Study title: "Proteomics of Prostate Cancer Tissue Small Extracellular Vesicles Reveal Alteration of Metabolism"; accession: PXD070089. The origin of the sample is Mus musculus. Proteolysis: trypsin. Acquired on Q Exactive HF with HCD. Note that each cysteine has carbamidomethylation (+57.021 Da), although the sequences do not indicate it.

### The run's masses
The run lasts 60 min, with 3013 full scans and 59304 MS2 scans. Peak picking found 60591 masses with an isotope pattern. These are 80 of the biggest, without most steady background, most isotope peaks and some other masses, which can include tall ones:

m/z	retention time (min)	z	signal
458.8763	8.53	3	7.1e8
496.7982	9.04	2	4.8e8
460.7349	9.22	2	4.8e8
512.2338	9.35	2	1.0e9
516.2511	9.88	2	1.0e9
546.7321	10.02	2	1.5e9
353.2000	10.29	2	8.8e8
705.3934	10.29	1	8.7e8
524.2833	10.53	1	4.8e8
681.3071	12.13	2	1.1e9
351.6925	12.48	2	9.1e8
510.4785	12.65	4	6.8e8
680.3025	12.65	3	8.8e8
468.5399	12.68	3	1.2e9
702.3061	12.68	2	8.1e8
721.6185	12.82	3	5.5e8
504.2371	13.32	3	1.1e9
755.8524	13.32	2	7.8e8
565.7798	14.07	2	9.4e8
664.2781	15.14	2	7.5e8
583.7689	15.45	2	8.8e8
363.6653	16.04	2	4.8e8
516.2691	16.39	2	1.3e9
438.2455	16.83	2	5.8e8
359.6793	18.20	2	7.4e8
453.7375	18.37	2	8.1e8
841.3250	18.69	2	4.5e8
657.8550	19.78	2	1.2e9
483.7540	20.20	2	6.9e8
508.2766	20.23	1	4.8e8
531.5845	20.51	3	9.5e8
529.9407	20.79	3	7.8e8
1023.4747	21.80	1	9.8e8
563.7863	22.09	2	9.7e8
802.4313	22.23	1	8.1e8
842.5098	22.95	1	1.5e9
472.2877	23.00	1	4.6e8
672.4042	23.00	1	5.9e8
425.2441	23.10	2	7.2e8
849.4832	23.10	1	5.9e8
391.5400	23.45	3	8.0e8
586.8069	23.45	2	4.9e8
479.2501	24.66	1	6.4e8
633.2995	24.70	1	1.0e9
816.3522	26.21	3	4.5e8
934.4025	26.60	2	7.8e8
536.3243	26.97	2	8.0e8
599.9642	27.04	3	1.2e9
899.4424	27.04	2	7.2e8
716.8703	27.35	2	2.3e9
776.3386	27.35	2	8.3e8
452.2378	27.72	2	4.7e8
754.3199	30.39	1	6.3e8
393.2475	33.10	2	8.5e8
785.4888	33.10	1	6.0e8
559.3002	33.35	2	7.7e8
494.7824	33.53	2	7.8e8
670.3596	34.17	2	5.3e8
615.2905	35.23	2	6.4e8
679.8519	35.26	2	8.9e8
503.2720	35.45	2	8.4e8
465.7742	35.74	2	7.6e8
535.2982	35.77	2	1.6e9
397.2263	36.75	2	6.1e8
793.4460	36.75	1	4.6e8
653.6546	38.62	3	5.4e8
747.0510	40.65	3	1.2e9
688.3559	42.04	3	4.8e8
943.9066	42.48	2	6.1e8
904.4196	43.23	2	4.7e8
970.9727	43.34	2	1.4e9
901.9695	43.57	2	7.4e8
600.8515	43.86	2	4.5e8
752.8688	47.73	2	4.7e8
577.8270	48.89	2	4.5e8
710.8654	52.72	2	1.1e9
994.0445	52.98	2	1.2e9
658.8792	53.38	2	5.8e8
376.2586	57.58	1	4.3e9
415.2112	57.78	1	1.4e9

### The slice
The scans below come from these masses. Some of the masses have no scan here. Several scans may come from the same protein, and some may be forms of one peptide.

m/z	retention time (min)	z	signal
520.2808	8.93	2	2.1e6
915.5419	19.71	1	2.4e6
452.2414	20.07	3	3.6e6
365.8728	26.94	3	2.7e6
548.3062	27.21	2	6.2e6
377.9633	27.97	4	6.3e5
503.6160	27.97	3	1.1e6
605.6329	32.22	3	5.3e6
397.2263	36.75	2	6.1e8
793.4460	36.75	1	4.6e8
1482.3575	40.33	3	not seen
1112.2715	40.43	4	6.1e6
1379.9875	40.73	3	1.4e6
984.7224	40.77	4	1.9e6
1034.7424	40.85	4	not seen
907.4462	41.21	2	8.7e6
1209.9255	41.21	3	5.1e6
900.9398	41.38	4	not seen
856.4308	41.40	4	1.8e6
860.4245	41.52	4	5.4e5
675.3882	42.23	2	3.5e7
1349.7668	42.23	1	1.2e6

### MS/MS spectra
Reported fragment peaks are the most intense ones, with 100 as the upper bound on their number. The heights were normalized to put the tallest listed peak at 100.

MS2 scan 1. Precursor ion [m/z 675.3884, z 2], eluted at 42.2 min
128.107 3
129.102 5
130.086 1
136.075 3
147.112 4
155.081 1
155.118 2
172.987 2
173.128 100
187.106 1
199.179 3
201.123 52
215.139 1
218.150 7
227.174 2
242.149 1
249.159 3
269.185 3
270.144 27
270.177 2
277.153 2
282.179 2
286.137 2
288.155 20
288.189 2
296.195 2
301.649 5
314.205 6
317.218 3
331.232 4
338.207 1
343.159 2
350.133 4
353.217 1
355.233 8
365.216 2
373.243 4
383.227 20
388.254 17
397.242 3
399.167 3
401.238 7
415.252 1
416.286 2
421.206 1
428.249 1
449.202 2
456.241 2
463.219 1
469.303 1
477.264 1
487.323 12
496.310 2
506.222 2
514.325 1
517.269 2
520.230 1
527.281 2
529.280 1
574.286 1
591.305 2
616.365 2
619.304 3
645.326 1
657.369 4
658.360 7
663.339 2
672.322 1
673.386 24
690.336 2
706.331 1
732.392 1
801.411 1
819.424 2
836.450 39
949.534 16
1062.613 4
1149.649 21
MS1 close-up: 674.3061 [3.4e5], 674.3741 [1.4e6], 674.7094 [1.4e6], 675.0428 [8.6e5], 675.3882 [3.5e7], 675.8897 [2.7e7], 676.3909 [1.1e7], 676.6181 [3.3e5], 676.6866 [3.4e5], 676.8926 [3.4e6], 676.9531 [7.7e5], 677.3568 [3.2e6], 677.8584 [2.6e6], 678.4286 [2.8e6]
Candidates:
* TVSLIYGEVGLAK, 0.99
From: Mucin-2 (Fcgbpl1, E9PVG8)
Peaks accounted for:
m/z 173.13: a2
m/z 201.12: b2
m/z 836.45: y8
m/z 270.14: b3-H2O
m/z 673.39: y7
m/z 1149.65: y11
m/z 383.23: b4-H2O
m/z 288.16: b3
m/z 388.25: y4
m/z 949.53: y9
m/z 487.32: y5
m/z 218.15: y2
m/z 401.24: b4
m/z 314.21: y3-NH3
m/z 129.10: y1-H2O
m/z 147.11: y1
m/z 1062.61: y10
m/z 331.23: y3
m/z 373.24: a4
m/z 350.13: internal YGE
m/z 249.16: internal IY-CO
m/z 136.08: Imm-Y
m/z 199.18: internal LI-CO
m/z 616.37: y6
m/z 496.31: b5-H2O
m/z 819.42: y8-NH3
m/z 343.16: internal GEVG
m/z 286.14: internal GEV
m/z 449.20: internal YGEV
m/z 277.15: internal IY
m/z 227.17: internal LI
m/z 130.09: y1-NH3
m/z 187.11: internal VS
m/z 514.33: b5
m/z 463.22: internal IYGE
m/z 242.15: internal GLA

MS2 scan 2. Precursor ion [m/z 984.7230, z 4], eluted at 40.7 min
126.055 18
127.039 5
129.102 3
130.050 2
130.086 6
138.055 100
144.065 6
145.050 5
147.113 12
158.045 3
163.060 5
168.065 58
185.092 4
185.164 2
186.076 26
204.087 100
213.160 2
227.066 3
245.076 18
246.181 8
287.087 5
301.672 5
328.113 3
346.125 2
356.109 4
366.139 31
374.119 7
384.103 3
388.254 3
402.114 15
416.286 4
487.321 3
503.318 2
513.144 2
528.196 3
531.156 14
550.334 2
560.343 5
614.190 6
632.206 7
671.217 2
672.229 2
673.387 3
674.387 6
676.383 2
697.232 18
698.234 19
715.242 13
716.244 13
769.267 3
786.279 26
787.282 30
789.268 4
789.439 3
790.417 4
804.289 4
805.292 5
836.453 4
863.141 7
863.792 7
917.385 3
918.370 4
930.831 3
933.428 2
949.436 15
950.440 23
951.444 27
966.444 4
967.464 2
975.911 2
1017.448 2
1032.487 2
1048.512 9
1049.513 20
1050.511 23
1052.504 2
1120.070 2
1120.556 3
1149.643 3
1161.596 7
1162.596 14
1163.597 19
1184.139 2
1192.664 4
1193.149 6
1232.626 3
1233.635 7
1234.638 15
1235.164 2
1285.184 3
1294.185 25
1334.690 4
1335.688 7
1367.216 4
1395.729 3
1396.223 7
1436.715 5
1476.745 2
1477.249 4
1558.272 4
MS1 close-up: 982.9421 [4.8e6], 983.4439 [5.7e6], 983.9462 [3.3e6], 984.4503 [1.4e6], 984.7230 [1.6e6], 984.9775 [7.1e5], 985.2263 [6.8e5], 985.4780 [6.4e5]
Candidates:
* LVTVHAYNHTVSLIYGEVGLAK, glycosylated (about 1550 Da of glycan, composition uncertain), taking the precursor as the M+2 isotope peak, 0.90
From: Mucin-2 (Fcgbpl1, E9PVG8)
Peaks accounted for:
m/z 204.09: HexNAc
m/z 138.06: HexNAc fragment
m/z 168.07: HexNAc-2H2O
m/z 366.14: HexHexNAc
m/z 186.08: HexNAc-H2O
m/z 1294.19: Y1^2+
m/z 147.11: y1
m/z 1396.22: Y2^2+ 13C
m/z 144.07: HexNAc fragment
m/z 130.09: y1-NH3
m/z 836.45: y8
m/z 1477.25: Y3^2+ 13C
m/z 1367.22: Y1+Fuc^2+
m/z 673.39: y7
m/z 930.83: Y2^3+
m/z 129.10: y1-H2O
m/z 1395.73: Y2^2+
m/z 1149.64: y11
m/z 487.32: y5
m/z 388.25: y4
m/z 528.20: Hex2HexNAc
m/z 550.33: b5
m/z 185.16: a2
m/z 1476.75: Y3^2+
m/z 213.16: b2

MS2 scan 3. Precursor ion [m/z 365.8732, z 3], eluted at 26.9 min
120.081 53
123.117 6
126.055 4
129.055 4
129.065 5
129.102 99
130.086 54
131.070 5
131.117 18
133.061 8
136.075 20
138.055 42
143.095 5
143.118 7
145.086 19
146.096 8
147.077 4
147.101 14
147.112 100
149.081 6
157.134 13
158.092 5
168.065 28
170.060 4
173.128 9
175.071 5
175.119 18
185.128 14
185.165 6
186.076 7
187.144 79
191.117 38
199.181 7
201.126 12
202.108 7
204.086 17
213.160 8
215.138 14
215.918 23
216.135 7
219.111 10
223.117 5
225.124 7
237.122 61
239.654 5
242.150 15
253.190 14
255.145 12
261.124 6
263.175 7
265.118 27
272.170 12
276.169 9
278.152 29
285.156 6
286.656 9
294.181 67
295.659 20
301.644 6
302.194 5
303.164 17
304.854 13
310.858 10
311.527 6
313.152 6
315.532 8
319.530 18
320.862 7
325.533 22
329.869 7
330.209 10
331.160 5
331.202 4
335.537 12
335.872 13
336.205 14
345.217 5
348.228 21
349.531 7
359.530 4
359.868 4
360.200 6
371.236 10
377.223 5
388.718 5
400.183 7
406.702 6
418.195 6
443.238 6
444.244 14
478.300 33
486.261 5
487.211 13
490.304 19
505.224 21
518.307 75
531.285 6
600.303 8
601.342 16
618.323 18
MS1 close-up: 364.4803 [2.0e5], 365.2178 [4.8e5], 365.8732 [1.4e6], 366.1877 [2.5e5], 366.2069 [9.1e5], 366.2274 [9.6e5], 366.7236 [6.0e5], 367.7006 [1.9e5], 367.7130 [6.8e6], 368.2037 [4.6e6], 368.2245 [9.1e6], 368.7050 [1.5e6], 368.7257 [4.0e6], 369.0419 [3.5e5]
Candidates:
* SSKDSLLAFK, 0.99
From: Mucin-2 (Fcgbpl1, E9PVG8)
Peaks accounted for:
m/z 147.11: y1
m/z 129.10: y1-H2O
m/z 294.18: y2
m/z 130.09: y1-NH3
m/z 120.08: Imm-F
m/z 478.30: y4
m/z 505.22: b5
m/z 303.16: b3
m/z 444.24: internal KDSL
m/z 487.21: b5-H2O
m/z 276.17: y2-H2O
m/z 600.30: b6-H2O
m/z 400.18: b4-H2O
m/z 285.16: b3-H2O
m/z 418.20: b4
m/z 360.20: precursor-NH3^3+
m/z 313.15: internal SKD-H2O
m/z 175.07: b2
m/z 331.16: internal SKD
m/z 239.65: y4^2+
m/z 359.87: precursor-H2O^3+
m/z 331.20: y6-NH3^2+
m/z 147.08: a2

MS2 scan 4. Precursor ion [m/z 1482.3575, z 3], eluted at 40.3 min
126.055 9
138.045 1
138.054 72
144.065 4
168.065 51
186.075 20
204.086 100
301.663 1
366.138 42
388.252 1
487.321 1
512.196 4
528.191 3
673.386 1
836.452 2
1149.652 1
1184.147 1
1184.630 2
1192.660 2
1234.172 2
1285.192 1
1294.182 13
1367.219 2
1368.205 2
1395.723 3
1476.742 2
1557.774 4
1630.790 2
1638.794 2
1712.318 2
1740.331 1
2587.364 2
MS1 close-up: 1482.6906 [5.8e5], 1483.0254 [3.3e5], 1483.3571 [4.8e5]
Candidates:
* LVTVHAYNHTVSLIYGEVGLAK, glycosylated (about 2061 Da of glycan, composition uncertain), 0.90
From: Mucin-2 (Fcgbpl1, E9PVG8)
Peaks accounted for:
m/z 204.09: HexNAc
m/z 138.05: HexNAc fragment
m/z 168.07: HexNAc-2H2O
m/z 366.14: HexHexNAc
m/z 186.08: HexNAc-H2O
m/z 1294.18: Y1^2+
m/z 512.20: HexHexNAcFuc
m/z 144.07: HexNAc fragment
m/z 1557.77: Y4^2+
m/z 1395.72: Y2^2+
m/z 528.19: Hex2HexNAc
m/z 1192.66: Y0^2+
m/z 1476.74: Y3^2+
m/z 1367.22: Y1+Fuc^2+
m/z 836.45: y8
m/z 1638.79: Y5^2+
m/z 2587.36: Y1
m/z 388.25: y4
m/z 1149.65: y11
m/z 673.39: y7
m/z 487.32: y5

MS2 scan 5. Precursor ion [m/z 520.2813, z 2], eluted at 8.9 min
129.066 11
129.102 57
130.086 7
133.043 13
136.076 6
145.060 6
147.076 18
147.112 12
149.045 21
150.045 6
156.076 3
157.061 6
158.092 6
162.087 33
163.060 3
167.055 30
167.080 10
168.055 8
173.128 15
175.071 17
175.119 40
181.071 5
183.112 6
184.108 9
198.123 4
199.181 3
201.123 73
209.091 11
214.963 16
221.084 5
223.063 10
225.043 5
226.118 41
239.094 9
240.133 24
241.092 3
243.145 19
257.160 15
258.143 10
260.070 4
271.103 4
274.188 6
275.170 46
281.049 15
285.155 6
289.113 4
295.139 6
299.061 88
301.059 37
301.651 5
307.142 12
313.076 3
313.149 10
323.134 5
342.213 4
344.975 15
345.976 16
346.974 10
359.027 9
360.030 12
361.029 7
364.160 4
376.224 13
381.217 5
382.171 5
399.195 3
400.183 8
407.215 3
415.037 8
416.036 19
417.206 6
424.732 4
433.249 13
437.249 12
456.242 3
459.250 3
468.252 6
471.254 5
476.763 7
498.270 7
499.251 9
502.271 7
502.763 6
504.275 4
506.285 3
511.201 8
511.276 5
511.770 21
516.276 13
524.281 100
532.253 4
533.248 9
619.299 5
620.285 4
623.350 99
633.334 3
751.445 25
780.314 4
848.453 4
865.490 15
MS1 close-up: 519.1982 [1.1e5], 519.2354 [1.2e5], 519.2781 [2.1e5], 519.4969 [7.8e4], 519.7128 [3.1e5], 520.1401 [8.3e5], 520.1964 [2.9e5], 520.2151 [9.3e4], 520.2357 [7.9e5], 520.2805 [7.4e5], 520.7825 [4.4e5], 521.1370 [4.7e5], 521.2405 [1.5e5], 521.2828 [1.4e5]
Candidates:
* SSNKVSYVR, 0.99
From: Mucin-2 (Fcgbpl1, E9PVG8)
Peaks accounted for:
m/z 524.28: y4
m/z 623.35: y5
m/z 175.12: y1
m/z 751.45: y6
m/z 511.77: precursor-NH3^2+
m/z 147.08: a2
m/z 175.07: b2
m/z 257.16: y2-NH3
m/z 865.49: y7
m/z 516.28: b5
m/z 376.22: y6^2+
m/z 433.25: y7^2+
m/z 437.25: y3
m/z 499.25: b5-NH3
m/z 400.18: b4-NH3
m/z 476.76: y8^2+
m/z 498.27: b5-H2O
m/z 274.19: y2
m/z 157.06: b2-H2O
m/z 417.21: b4
m/z 158.09: y1-NH3
m/z 136.08: Imm-Y
m/z 468.25: y8-NH3^2+
m/z 511.28: precursor-H2O^2+
m/z 848.45: y7-NH3
m/z 424.73: y7-NH3^2+
m/z 342.21: internal NKV
m/z 289.11: b3
m/z 271.10: b3-H2O
m/z 399.20: b4-H2O

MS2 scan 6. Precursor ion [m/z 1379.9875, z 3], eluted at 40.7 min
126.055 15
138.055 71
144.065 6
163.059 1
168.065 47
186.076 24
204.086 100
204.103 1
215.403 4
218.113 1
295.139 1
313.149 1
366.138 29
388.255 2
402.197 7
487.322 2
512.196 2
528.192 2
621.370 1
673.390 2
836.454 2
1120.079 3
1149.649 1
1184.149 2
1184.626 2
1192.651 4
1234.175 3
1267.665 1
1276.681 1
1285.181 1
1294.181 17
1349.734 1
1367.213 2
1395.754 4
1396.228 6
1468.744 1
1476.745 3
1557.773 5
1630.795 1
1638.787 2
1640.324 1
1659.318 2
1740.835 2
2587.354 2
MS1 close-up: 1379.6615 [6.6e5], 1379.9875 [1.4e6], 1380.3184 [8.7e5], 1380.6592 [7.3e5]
Candidates:
* LVTVHAYNHTVSLIYGEVGLAK plus an N-glycan near 1753 Da; its composition is open, taking the precursor as the M+1 isotope peak, 0.90
From: Mucin-2 (Fcgbpl1, E9PVG8)
Peaks accounted for:
m/z 204.09: HexNAc
m/z 138.06: HexNAc fragment
m/z 168.07: HexNAc-2H2O
m/z 366.14: HexHexNAc
m/z 186.08: HexNAc-H2O
m/z 1294.18: Y1^2+
m/z 144.07: HexNAc fragment
m/z 1557.77: Y4^2+
m/z 1192.65: Y0^2+
m/z 1476.75: Y3^2+
m/z 528.19: Hex2HexNAc
m/z 388.26: y4
m/z 1367.21: Y1+Fuc^2+
m/z 1638.79: Y5^2+
m/z 836.45: y8
m/z 2587.35: Y1
m/z 512.20: HexHexNAcFuc
m/z 673.39: y7
m/z 487.32: y5
m/z 621.37: b6
m/z 1149.65: y11
m/z 1468.74: Y2+Fuc^2+

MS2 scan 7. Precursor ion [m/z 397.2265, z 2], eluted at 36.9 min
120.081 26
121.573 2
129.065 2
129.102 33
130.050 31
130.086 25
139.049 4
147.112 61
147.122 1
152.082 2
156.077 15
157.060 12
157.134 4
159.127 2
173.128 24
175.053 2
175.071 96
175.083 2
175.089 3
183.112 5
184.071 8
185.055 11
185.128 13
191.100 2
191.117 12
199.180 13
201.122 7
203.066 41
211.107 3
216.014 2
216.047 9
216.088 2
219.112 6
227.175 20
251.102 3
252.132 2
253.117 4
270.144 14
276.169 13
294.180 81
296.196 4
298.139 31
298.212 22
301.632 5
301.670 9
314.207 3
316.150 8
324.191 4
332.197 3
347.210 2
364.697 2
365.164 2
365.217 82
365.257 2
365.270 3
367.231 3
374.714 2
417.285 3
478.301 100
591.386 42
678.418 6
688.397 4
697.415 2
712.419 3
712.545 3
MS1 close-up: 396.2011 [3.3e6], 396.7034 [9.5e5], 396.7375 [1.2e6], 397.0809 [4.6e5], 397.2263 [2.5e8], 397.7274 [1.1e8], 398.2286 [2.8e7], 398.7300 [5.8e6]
Against scan 3, the neutral mass is about 302.16 Da lighter. Shared peaks include scan 3's y1, y2 and y4. Moved by the same mass: that scan's b5 to 203.07 (b2 here).
Candidates:
* DSLLAFK, 0.99
From: Mucin-2 (Fcgbpl1, E9PVG8)
Peaks accounted for:
m/z 478.30: y4
m/z 175.07: a2
m/z 365.22: y3
m/z 294.18: y2
m/z 147.11: y1
m/z 591.39: y5
m/z 203.07: b2
m/z 129.10: y1-H2O
m/z 298.14: b3-H2O
m/z 120.08: Imm-F
m/z 130.09: y1-NH3
m/z 173.13: internal SL-CO
m/z 298.21: internal LLA
m/z 227.18: internal LL
m/z 199.18: internal LL-CO
m/z 185.13: internal LA
m/z 276.17: y2-H2O
m/z 191.12: internal AF-CO
m/z 185.06: b2-H2O
m/z 316.15: b3
m/z 201.12: internal SL
m/z 219.11: internal AF
m/z 678.42: y6
m/z 183.11: internal SL-H2O
m/z 157.13: internal LA-CO
m/z 296.20: y5^2+
m/z 314.21: internal SLL
m/z 332.20: internal LAF
m/z 347.21: y3-H2O

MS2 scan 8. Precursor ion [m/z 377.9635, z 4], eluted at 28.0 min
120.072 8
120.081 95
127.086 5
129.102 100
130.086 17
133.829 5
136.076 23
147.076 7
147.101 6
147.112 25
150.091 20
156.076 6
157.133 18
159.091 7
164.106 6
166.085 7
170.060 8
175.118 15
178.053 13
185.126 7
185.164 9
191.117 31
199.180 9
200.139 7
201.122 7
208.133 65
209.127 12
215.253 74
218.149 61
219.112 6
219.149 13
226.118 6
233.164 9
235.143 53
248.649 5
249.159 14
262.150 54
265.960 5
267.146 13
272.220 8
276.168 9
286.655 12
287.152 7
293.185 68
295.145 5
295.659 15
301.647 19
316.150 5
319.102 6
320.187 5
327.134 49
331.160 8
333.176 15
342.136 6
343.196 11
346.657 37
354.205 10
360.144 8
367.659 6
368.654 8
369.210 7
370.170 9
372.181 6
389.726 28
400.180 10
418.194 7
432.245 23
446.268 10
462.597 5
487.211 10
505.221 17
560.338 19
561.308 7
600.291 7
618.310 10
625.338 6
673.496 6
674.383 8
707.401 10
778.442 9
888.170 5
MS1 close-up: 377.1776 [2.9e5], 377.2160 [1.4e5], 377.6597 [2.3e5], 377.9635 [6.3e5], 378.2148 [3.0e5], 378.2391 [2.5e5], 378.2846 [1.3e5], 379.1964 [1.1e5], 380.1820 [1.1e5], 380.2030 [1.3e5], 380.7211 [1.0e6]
Compared with scan 3, this peptide measures about 413.23 Da heavier. Shared peaks include scan 3's b4, b5 and y1. Moved by the same mass, divided by the ion's charge: that scan's y2 to 707.40 (y6 here), y4^2+ to 446.27 (y8^2+ here).
Candidates:
* SSKDSLLAFKVDAK, 0.99
From: Mucin-2 (Fcgbpl1, E9PVG8)
Peaks accounted for:
m/z 129.10: y1-H2O
m/z 120.08: Imm-F
m/z 218.15: y2
m/z 389.73: y7^2+
m/z 147.11: y1
m/z 432.25: y4
m/z 560.34: y5
m/z 130.09: y1-NH3
m/z 505.22: b5
m/z 333.18: y3
m/z 343.20: internal KVD
m/z 618.31: b6
m/z 707.40: y6
m/z 446.27: y8^2+
m/z 487.21: b5-H2O
m/z 400.18: b4-H2O
m/z 354.21: y6^2+
m/z 778.44: y7
m/z 331.16: internal SKD
m/z 201.12: y2-NH3
m/z 147.08: a2
m/z 418.19: b4
m/z 600.29: b6-H2O
m/z 200.14: y2-H2O
m/z 316.15: y3-NH3

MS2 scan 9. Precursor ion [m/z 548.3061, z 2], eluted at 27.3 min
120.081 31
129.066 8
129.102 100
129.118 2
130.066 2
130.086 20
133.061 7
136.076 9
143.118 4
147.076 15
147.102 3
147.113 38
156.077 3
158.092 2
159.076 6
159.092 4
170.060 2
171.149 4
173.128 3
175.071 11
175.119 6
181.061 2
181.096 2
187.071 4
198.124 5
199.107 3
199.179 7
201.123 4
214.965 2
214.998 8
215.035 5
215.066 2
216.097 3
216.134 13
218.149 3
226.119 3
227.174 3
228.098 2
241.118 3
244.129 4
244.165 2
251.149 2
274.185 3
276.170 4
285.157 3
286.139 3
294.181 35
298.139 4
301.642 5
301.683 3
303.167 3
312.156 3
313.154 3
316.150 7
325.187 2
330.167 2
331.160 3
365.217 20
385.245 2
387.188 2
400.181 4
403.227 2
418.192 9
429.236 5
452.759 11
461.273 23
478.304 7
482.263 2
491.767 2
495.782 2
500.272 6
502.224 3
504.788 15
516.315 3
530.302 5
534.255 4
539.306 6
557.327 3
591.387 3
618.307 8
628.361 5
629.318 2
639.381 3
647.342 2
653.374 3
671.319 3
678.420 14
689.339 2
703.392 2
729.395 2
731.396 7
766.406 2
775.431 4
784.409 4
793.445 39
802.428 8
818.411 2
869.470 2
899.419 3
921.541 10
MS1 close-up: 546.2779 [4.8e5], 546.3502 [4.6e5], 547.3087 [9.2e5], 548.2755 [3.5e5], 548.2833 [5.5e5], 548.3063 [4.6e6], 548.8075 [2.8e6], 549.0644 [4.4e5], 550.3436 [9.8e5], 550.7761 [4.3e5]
The same neutral mass as scan 3, in a different charge state and at about the same time. Shared peaks include scan 3's b2, b3, b4, y1, y2 and y4.
Candidates:
* SSKDSLLAFK, 0.99
From: Mucin-2 (Fcgbpl1, E9PVG8)
Peaks accounted for:
m/z 129.10: y1-H2O
m/z 793.45: y7
m/z 147.11: y1
m/z 294.18: y2
m/z 120.08: Imm-F
m/z 461.27: y8^2+
m/z 365.22: y3
m/z 130.09: y1-NH3
m/z 504.79: y9^2+
m/z 147.08: a2
m/z 678.42: y6
m/z 216.13: internal SK
m/z 175.07: b2
m/z 452.76: y8-NH3^2+
m/z 921.54: y8
m/z 418.19: b4
m/z 618.31: b6
m/z 802.43: b8
m/z 478.30: y4
m/z 731.40: b7
m/z 199.18: internal LL-CO
m/z 316.15: internal DSL
m/z 539.31: precursor-H2O^2+
m/z 429.24: internal DSLL
m/z 198.12: internal SK-H2O
m/z 400.18: b4-H2O
m/z 244.13: internal KD
m/z 298.14: internal DSL-H2O
m/z 775.43: y7-H2O
m/z 201.12: internal SL
m/z 276.17: y2-H2O
m/z 285.16: b3-H2O
m/z 591.39: y5
m/z 227.17: internal LL
m/z 173.13: internal SL-CO
m/z 303.17: b3
m/z 286.14: b3-NH3
m/z 331.16: internal SKD
m/z 495.78: y9-H2O^2+
m/z 385.25: internal SLLA

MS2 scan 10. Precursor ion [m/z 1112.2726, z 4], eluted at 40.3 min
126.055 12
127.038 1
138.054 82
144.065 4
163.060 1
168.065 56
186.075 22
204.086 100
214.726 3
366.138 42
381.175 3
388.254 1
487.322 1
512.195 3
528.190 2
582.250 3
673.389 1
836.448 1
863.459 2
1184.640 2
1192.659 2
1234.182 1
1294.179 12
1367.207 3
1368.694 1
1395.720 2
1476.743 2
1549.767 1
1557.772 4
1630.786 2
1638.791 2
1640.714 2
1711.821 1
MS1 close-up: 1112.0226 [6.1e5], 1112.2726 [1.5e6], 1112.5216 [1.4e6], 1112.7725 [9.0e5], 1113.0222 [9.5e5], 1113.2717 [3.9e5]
Candidates: unassigned

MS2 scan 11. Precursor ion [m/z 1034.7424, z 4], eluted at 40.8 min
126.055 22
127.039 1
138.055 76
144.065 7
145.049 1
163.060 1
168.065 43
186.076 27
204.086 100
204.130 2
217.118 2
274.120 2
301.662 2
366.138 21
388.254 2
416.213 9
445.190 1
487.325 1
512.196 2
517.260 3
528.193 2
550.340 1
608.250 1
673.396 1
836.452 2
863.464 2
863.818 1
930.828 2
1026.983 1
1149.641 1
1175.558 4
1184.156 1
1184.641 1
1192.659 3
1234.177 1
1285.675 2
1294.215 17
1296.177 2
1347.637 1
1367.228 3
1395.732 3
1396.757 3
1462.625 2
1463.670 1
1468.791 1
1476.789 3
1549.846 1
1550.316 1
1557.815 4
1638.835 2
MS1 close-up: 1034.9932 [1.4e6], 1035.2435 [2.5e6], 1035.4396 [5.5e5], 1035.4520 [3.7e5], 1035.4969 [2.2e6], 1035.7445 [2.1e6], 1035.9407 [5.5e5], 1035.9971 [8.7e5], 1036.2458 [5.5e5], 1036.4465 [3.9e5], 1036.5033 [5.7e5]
Candidates:
* LVTVHAYNHTVSLIYGEVGLAK plus an N-glycan near 1752 Da; its composition is open, 0.90
From: Mucin-2 (Fcgbpl1, E9PVG8)
Peaks accounted for:
m/z 204.09: HexNAc
m/z 138.06: HexNAc fragment
m/z 168.07: HexNAc-2H2O
m/z 186.08: HexNAc-H2O
m/z 366.14: HexHexNAc
m/z 1294.22: Y1^2+
m/z 144.07: HexNAc fragment
m/z 1557.82: Y4^2+
m/z 1192.66: Y0^2+
m/z 1395.73: Y2^2+
m/z 528.19: Hex2HexNAc
m/z 836.45: y8
m/z 1638.84: Y5^2+
m/z 388.25: y4
m/z 930.83: Y2^3+
m/z 1149.64: y11
m/z 673.40: y7
m/z 487.33: y5
m/z 550.34: b5
m/z 1468.79: y14-H2O

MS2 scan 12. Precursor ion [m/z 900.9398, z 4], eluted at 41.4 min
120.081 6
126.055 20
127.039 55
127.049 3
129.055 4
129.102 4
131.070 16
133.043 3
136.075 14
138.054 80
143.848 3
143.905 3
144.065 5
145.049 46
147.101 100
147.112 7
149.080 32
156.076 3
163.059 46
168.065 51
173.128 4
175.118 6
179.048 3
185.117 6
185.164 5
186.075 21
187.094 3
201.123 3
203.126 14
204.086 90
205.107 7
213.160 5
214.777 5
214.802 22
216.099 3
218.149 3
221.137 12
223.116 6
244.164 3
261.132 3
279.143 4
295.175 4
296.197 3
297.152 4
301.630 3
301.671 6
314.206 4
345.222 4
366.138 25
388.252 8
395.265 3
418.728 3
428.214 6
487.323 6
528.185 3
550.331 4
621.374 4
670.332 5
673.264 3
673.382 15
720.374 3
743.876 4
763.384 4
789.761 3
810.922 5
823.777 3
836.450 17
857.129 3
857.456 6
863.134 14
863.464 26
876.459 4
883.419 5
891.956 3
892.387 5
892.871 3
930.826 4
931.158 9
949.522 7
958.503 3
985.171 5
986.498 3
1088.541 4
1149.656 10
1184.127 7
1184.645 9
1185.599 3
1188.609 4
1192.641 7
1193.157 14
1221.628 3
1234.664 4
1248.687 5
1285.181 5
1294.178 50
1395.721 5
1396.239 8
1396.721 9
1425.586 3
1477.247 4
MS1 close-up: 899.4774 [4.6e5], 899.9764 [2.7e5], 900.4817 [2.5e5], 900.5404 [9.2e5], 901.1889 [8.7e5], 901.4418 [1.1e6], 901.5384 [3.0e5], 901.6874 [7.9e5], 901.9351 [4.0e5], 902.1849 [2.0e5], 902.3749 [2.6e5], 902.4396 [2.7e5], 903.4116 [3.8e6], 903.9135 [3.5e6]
Candidates:
* LVTVHAYN(+1216.42)HTVSLIYGEVGLAK, 0.90
From: Mucin-2 (Fcgbpl1, E9PVG8)
Peaks accounted for:
m/z 204.09: HexNAc
m/z 138.05: HexNAc fragment
m/z 168.07: HexNAc-2H2O
m/z 1294.18: Y1^2+
m/z 863.46: Y1^3+ 13C
m/z 366.14: HexHexNAc
m/z 186.08: HexNAc-H2O
m/z 836.45: y8
m/z 673.38: y7
m/z 863.13: Y1^3+
m/z 136.08: Imm-Y
m/z 1149.66: y11
m/z 931.16: Y2^3+ 13C
m/z 388.25: y4
m/z 949.52: y9
m/z 147.11: y1
m/z 1192.64: Y0^2+
m/z 487.32: y5
m/z 1395.72: Y2^2+
m/z 185.16: a2
m/z 213.16: b2
m/z 144.07: HexNAc fragment
m/z 930.83: Y2^3+
m/z 876.46: b16-NH3^2+
m/z 129.10: y1-H2O
m/z 621.37: b6
m/z 314.21: b3
m/z 550.33: b5
m/z 296.20: b3-H2O
m/z 201.12: y2-NH3
m/z 218.15: y2
m/z 528.19: Hex2HexNAc
m/z 418.73: y8^2+
m/z 244.16: y5^2+
m/z 395.27: b4-H2O

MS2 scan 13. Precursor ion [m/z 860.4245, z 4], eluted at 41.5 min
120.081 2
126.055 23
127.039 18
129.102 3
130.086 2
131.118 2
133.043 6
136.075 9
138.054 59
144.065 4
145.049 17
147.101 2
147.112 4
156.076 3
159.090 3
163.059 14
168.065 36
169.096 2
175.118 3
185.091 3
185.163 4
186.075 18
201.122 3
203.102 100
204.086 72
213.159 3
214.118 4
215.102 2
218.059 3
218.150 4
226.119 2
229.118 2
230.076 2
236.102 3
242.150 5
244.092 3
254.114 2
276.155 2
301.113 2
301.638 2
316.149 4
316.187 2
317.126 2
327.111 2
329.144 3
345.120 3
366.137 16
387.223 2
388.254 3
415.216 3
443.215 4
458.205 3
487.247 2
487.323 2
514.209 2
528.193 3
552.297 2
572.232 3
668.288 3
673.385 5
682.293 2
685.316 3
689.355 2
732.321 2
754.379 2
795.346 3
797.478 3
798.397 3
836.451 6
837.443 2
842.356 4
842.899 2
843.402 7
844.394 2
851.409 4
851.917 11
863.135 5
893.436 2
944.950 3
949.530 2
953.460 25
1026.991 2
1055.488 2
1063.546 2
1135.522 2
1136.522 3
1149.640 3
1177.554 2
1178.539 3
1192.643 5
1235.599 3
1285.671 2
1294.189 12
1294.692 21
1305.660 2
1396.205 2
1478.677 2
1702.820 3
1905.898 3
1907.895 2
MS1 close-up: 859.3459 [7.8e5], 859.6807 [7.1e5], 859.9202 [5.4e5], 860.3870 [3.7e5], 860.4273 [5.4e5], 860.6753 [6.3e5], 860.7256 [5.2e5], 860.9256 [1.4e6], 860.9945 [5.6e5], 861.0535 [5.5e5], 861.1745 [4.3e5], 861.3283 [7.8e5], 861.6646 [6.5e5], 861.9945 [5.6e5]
Candidates:
* LVTVHAYN(+1054.37)HTVSLIYGEVGLAK, 0.90
From: Mucin-2 (Fcgbpl1, E9PVG8)
Peaks accounted for:
m/z 204.09: HexNAc
m/z 138.05: HexNAc fragment
m/z 168.07: HexNAc-2H2O
m/z 1294.69: Y1^2+ 13C
m/z 186.08: HexNAc-H2O
m/z 366.14: HexHexNAc
m/z 1294.19: Y1^2+
m/z 136.08: Imm-Y
m/z 836.45: y8
m/z 673.39: y7
m/z 1192.64: Y0^2+
m/z 242.15: internal GLA
m/z 863.14: Y1^3+
m/z 144.07: HexNAc fragment
m/z 147.11: y1
m/z 218.15: y2
m/z 185.16: a2
m/z 129.10: y1-H2O
m/z 388.25: y4
m/z 528.19: Hex2HexNAc
m/z 213.16: b2
m/z 1149.64: y11
m/z 201.12: y2-NH3
m/z 1305.66: b12-NH3
m/z 130.09: y1-NH3
m/z 949.53: y9
m/z 487.32: y5
m/z 229.12: internal EV

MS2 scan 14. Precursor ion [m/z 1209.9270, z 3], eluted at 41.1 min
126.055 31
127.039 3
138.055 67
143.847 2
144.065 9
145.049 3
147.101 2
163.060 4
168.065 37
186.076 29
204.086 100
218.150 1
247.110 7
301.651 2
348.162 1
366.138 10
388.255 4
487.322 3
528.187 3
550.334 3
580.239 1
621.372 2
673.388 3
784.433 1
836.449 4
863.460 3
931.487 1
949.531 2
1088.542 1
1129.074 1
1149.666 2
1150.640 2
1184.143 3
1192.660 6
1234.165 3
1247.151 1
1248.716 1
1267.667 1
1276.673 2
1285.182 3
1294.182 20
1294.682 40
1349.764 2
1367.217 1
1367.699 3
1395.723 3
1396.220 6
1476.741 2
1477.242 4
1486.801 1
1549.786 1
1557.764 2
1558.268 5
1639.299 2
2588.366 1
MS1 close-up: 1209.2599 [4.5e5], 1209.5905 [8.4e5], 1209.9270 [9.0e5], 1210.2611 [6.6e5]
Candidates:
* LVTVHAYN(+1241.45)HTVSLIYGEVGLAK via the M+2 peak, 0.90
From: Mucin-2 (Fcgbpl1, E9PVG8)
Peaks accounted for:
m/z 204.09: HexNAc
m/z 138.06: HexNAc fragment
m/z 1294.68: Y1^2+ 13C
m/z 168.07: HexNAc-2H2O
m/z 186.08: HexNAc-H2O
m/z 1294.18: Y1^2+
m/z 366.14: HexHexNAc
m/z 144.07: HexNAc fragment
m/z 1396.22: Y2^2+ 13C
m/z 1192.66: Y0^2+
m/z 388.26: y4
m/z 836.45: y8
m/z 487.32: y5
m/z 673.39: y7
m/z 528.19: Hex2HexNAc
m/z 550.33: b5
m/z 1395.72: Y2^2+
m/z 621.37: b6
m/z 1349.76: y13
m/z 949.53: y9
m/z 1367.22: Y1+Fuc^2+
m/z 218.15: y2
m/z 1248.72: y12
m/z 784.43: b7

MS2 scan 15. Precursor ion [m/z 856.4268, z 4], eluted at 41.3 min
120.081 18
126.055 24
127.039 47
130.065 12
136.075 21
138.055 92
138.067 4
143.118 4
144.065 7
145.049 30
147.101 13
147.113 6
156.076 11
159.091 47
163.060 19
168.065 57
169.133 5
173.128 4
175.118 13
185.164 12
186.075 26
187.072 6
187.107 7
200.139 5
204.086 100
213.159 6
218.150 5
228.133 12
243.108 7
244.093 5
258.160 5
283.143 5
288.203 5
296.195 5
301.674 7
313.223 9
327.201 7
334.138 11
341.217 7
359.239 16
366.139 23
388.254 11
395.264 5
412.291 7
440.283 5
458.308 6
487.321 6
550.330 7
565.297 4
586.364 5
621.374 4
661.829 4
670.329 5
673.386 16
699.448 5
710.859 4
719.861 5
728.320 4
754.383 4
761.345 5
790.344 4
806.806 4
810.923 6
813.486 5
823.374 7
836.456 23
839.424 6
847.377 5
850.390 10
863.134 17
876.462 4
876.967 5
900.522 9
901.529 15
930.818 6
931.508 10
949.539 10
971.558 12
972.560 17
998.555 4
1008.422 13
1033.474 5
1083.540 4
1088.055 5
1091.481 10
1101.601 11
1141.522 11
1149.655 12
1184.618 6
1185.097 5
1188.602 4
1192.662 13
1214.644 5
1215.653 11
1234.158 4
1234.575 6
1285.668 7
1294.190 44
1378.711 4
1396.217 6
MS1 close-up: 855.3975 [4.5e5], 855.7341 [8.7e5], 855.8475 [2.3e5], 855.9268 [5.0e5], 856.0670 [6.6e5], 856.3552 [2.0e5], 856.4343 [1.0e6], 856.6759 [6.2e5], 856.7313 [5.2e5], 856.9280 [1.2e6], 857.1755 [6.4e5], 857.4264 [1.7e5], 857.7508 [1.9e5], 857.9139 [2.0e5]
Candidates:
* LVTVHAYNHTVSLIYGEVGLAK with an N-glycan of about 1038 Da, composition not settled, 0.90
From: Mucin-2 (Fcgbpl1, E9PVG8)
Peaks accounted for:
m/z 204.09: HexNAc
m/z 138.06: HexNAc fragment
m/z 168.07: HexNAc-2H2O
m/z 1294.19: Y1^2+
m/z 186.08: HexNAc-H2O
m/z 836.46: y8
m/z 366.14: HexHexNAc
m/z 136.08: Imm-Y
m/z 863.13: Y1^3+
m/z 673.39: y7
m/z 1192.66: Y0^2+
m/z 1149.66: y11
m/z 185.16: a2
m/z 388.25: y4
m/z 931.51: y9-H2O
m/z 949.54: y9
m/z 313.22: y3-H2O
m/z 144.07: HexNAc fragment
m/z 341.22: internal VGLA
m/z 187.11: internal VS
m/z 550.33: b5
m/z 213.16: b2
m/z 487.32: y5
m/z 187.07: internal GE
m/z 930.82: Y2^3+
m/z 147.11: y1
m/z 296.20: b3-H2O
m/z 876.97: b16-NH3^2+ 13C
m/z 395.26: b4-H2O
m/z 200.14: y2-H2O
m/z 218.15: y2
m/z 876.46: b16-NH3^2+
m/z 621.37: b6

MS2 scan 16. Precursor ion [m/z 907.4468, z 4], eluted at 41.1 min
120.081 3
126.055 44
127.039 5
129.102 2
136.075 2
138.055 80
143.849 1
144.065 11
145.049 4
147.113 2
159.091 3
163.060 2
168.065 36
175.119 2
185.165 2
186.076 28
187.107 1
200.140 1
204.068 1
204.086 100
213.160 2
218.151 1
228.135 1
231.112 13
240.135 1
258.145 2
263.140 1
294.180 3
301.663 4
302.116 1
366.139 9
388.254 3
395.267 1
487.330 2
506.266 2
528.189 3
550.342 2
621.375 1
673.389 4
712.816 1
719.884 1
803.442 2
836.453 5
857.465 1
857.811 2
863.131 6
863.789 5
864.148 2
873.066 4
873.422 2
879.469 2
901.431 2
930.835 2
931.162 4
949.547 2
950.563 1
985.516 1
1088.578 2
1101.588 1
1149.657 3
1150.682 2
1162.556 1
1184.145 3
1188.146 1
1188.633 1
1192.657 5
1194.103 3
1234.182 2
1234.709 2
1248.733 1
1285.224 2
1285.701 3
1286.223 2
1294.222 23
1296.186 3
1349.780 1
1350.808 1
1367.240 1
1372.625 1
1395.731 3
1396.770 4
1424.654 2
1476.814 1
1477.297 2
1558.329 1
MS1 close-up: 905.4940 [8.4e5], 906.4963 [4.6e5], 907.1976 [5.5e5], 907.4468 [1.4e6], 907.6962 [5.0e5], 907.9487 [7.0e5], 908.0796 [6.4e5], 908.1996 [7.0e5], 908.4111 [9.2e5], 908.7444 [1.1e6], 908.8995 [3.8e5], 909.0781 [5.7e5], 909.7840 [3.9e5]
Candidates:
* LVTVHAYN(+1241.45)HTVSLIYGEVGLAK via the M+1 peak, 0.90
From: Mucin-2 (Fcgbpl1, E9PVG8)
Peaks accounted for:
m/z 204.09: HexNAc
m/z 138.06: HexNAc fragment
m/z 168.07: HexNAc-2H2O
m/z 186.08: HexNAc-H2O
m/z 144.07: HexNAc fragment
m/z 366.14: HexHexNAc
m/z 863.13: Y1^3+
m/z 1192.66: Y0^2+
m/z 836.45: y8
m/z 931.16: Y2^3+ 13C
m/z 673.39: y7
m/z 388.25: y4
m/z 1395.73: Y2^2+
m/z 1149.66: y11
m/z 528.19: Hex2HexNAc
m/z 147.11: y1
m/z 136.08: Imm-Y
m/z 487.33: y5
m/z 550.34: b5
m/z 930.84: Y2^3+
m/z 129.10: y1-H2O
m/z 213.16: b2
m/z 949.55: y9
m/z 185.17: a2
m/z 218.15: y2
m/z 1367.24: Y1+Fuc^2+
m/z 621.38: b6
m/z 1349.78: y13
m/z 200.14: y2-H2O
m/z 1248.73: y12
m/z 187.11: internal VS
m/z 395.27: b4-H2O

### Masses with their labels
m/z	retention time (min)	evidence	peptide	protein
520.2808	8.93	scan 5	SSNKVSYVR	Fcgbpl1
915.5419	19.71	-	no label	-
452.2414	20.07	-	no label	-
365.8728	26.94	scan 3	SSKDSLLAFK	Fcgbpl1
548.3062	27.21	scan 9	SSKDSLLAFK	Fcgbpl1
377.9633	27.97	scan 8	SSKDSLLAFKVDAK	Fcgbpl1
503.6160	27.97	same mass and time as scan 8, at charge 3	SSKDSLLAFKVDAK	Fcgbpl1
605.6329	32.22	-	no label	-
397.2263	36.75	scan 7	DSLLAFK	Fcgbpl1
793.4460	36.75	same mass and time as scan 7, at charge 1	DSLLAFK	Fcgbpl1
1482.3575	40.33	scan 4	LVTVHAYNHTVSLIYGEVGLAK, glycosylated (about 2061 Da of glycan, composition uncertain)	Fcgbpl1
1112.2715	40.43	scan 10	no label	-
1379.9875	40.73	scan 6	LVTVHAYNHTVSLIYGEVGLAK plus an N-glycan near 1753 Da; its composition is open, taking the precursor as the M+1 isotope peak	Fcgbpl1
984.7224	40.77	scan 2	LVTVHAYNHTVSLIYGEVGLAK with an N-glycan of about 1550 Da, composition not settled, taking the precursor as the M+2 isotope peak	Fcgbpl1
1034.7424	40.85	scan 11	LVTVHAYNHTVSLIYGEVGLAK with an N-glycan of about 1752 Da, composition not settled	Fcgbpl1
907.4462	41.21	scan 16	LVTVHAYN(+1241.45)HTVSLIYGEVGLAK via the M+1 peak	Fcgbpl1
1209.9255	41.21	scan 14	LVTVHAYN(+1241.45)HTVSLIYGEVGLAK via the M+2 peak	Fcgbpl1
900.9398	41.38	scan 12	LVTVHAYN(+1216.42)HTVSLIYGEVGLAK	Fcgbpl1
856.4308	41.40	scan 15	LVTVHAYNHTVSLIYGEVGLAK plus an N-glycan near 1038 Da; its composition is open	Fcgbpl1
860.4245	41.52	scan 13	LVTVHAYN(+1054.37)HTVSLIYGEVGLAK	Fcgbpl1
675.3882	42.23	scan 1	TVSLIYGEVGLAK	Fcgbpl1
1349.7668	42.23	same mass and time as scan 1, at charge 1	TVSLIYGEVGLAK	Fcgbpl1

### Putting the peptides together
- Scans 1, 2, 3, 4, 5, 6, 7, 8, 9, 11, 12, 13, 14, 15 and 16: 6 peptides of Mucin-2 (Fcgbpl1, E9PVG8). These scans cover residues 87-100 and 105-135 of its 2581 residues.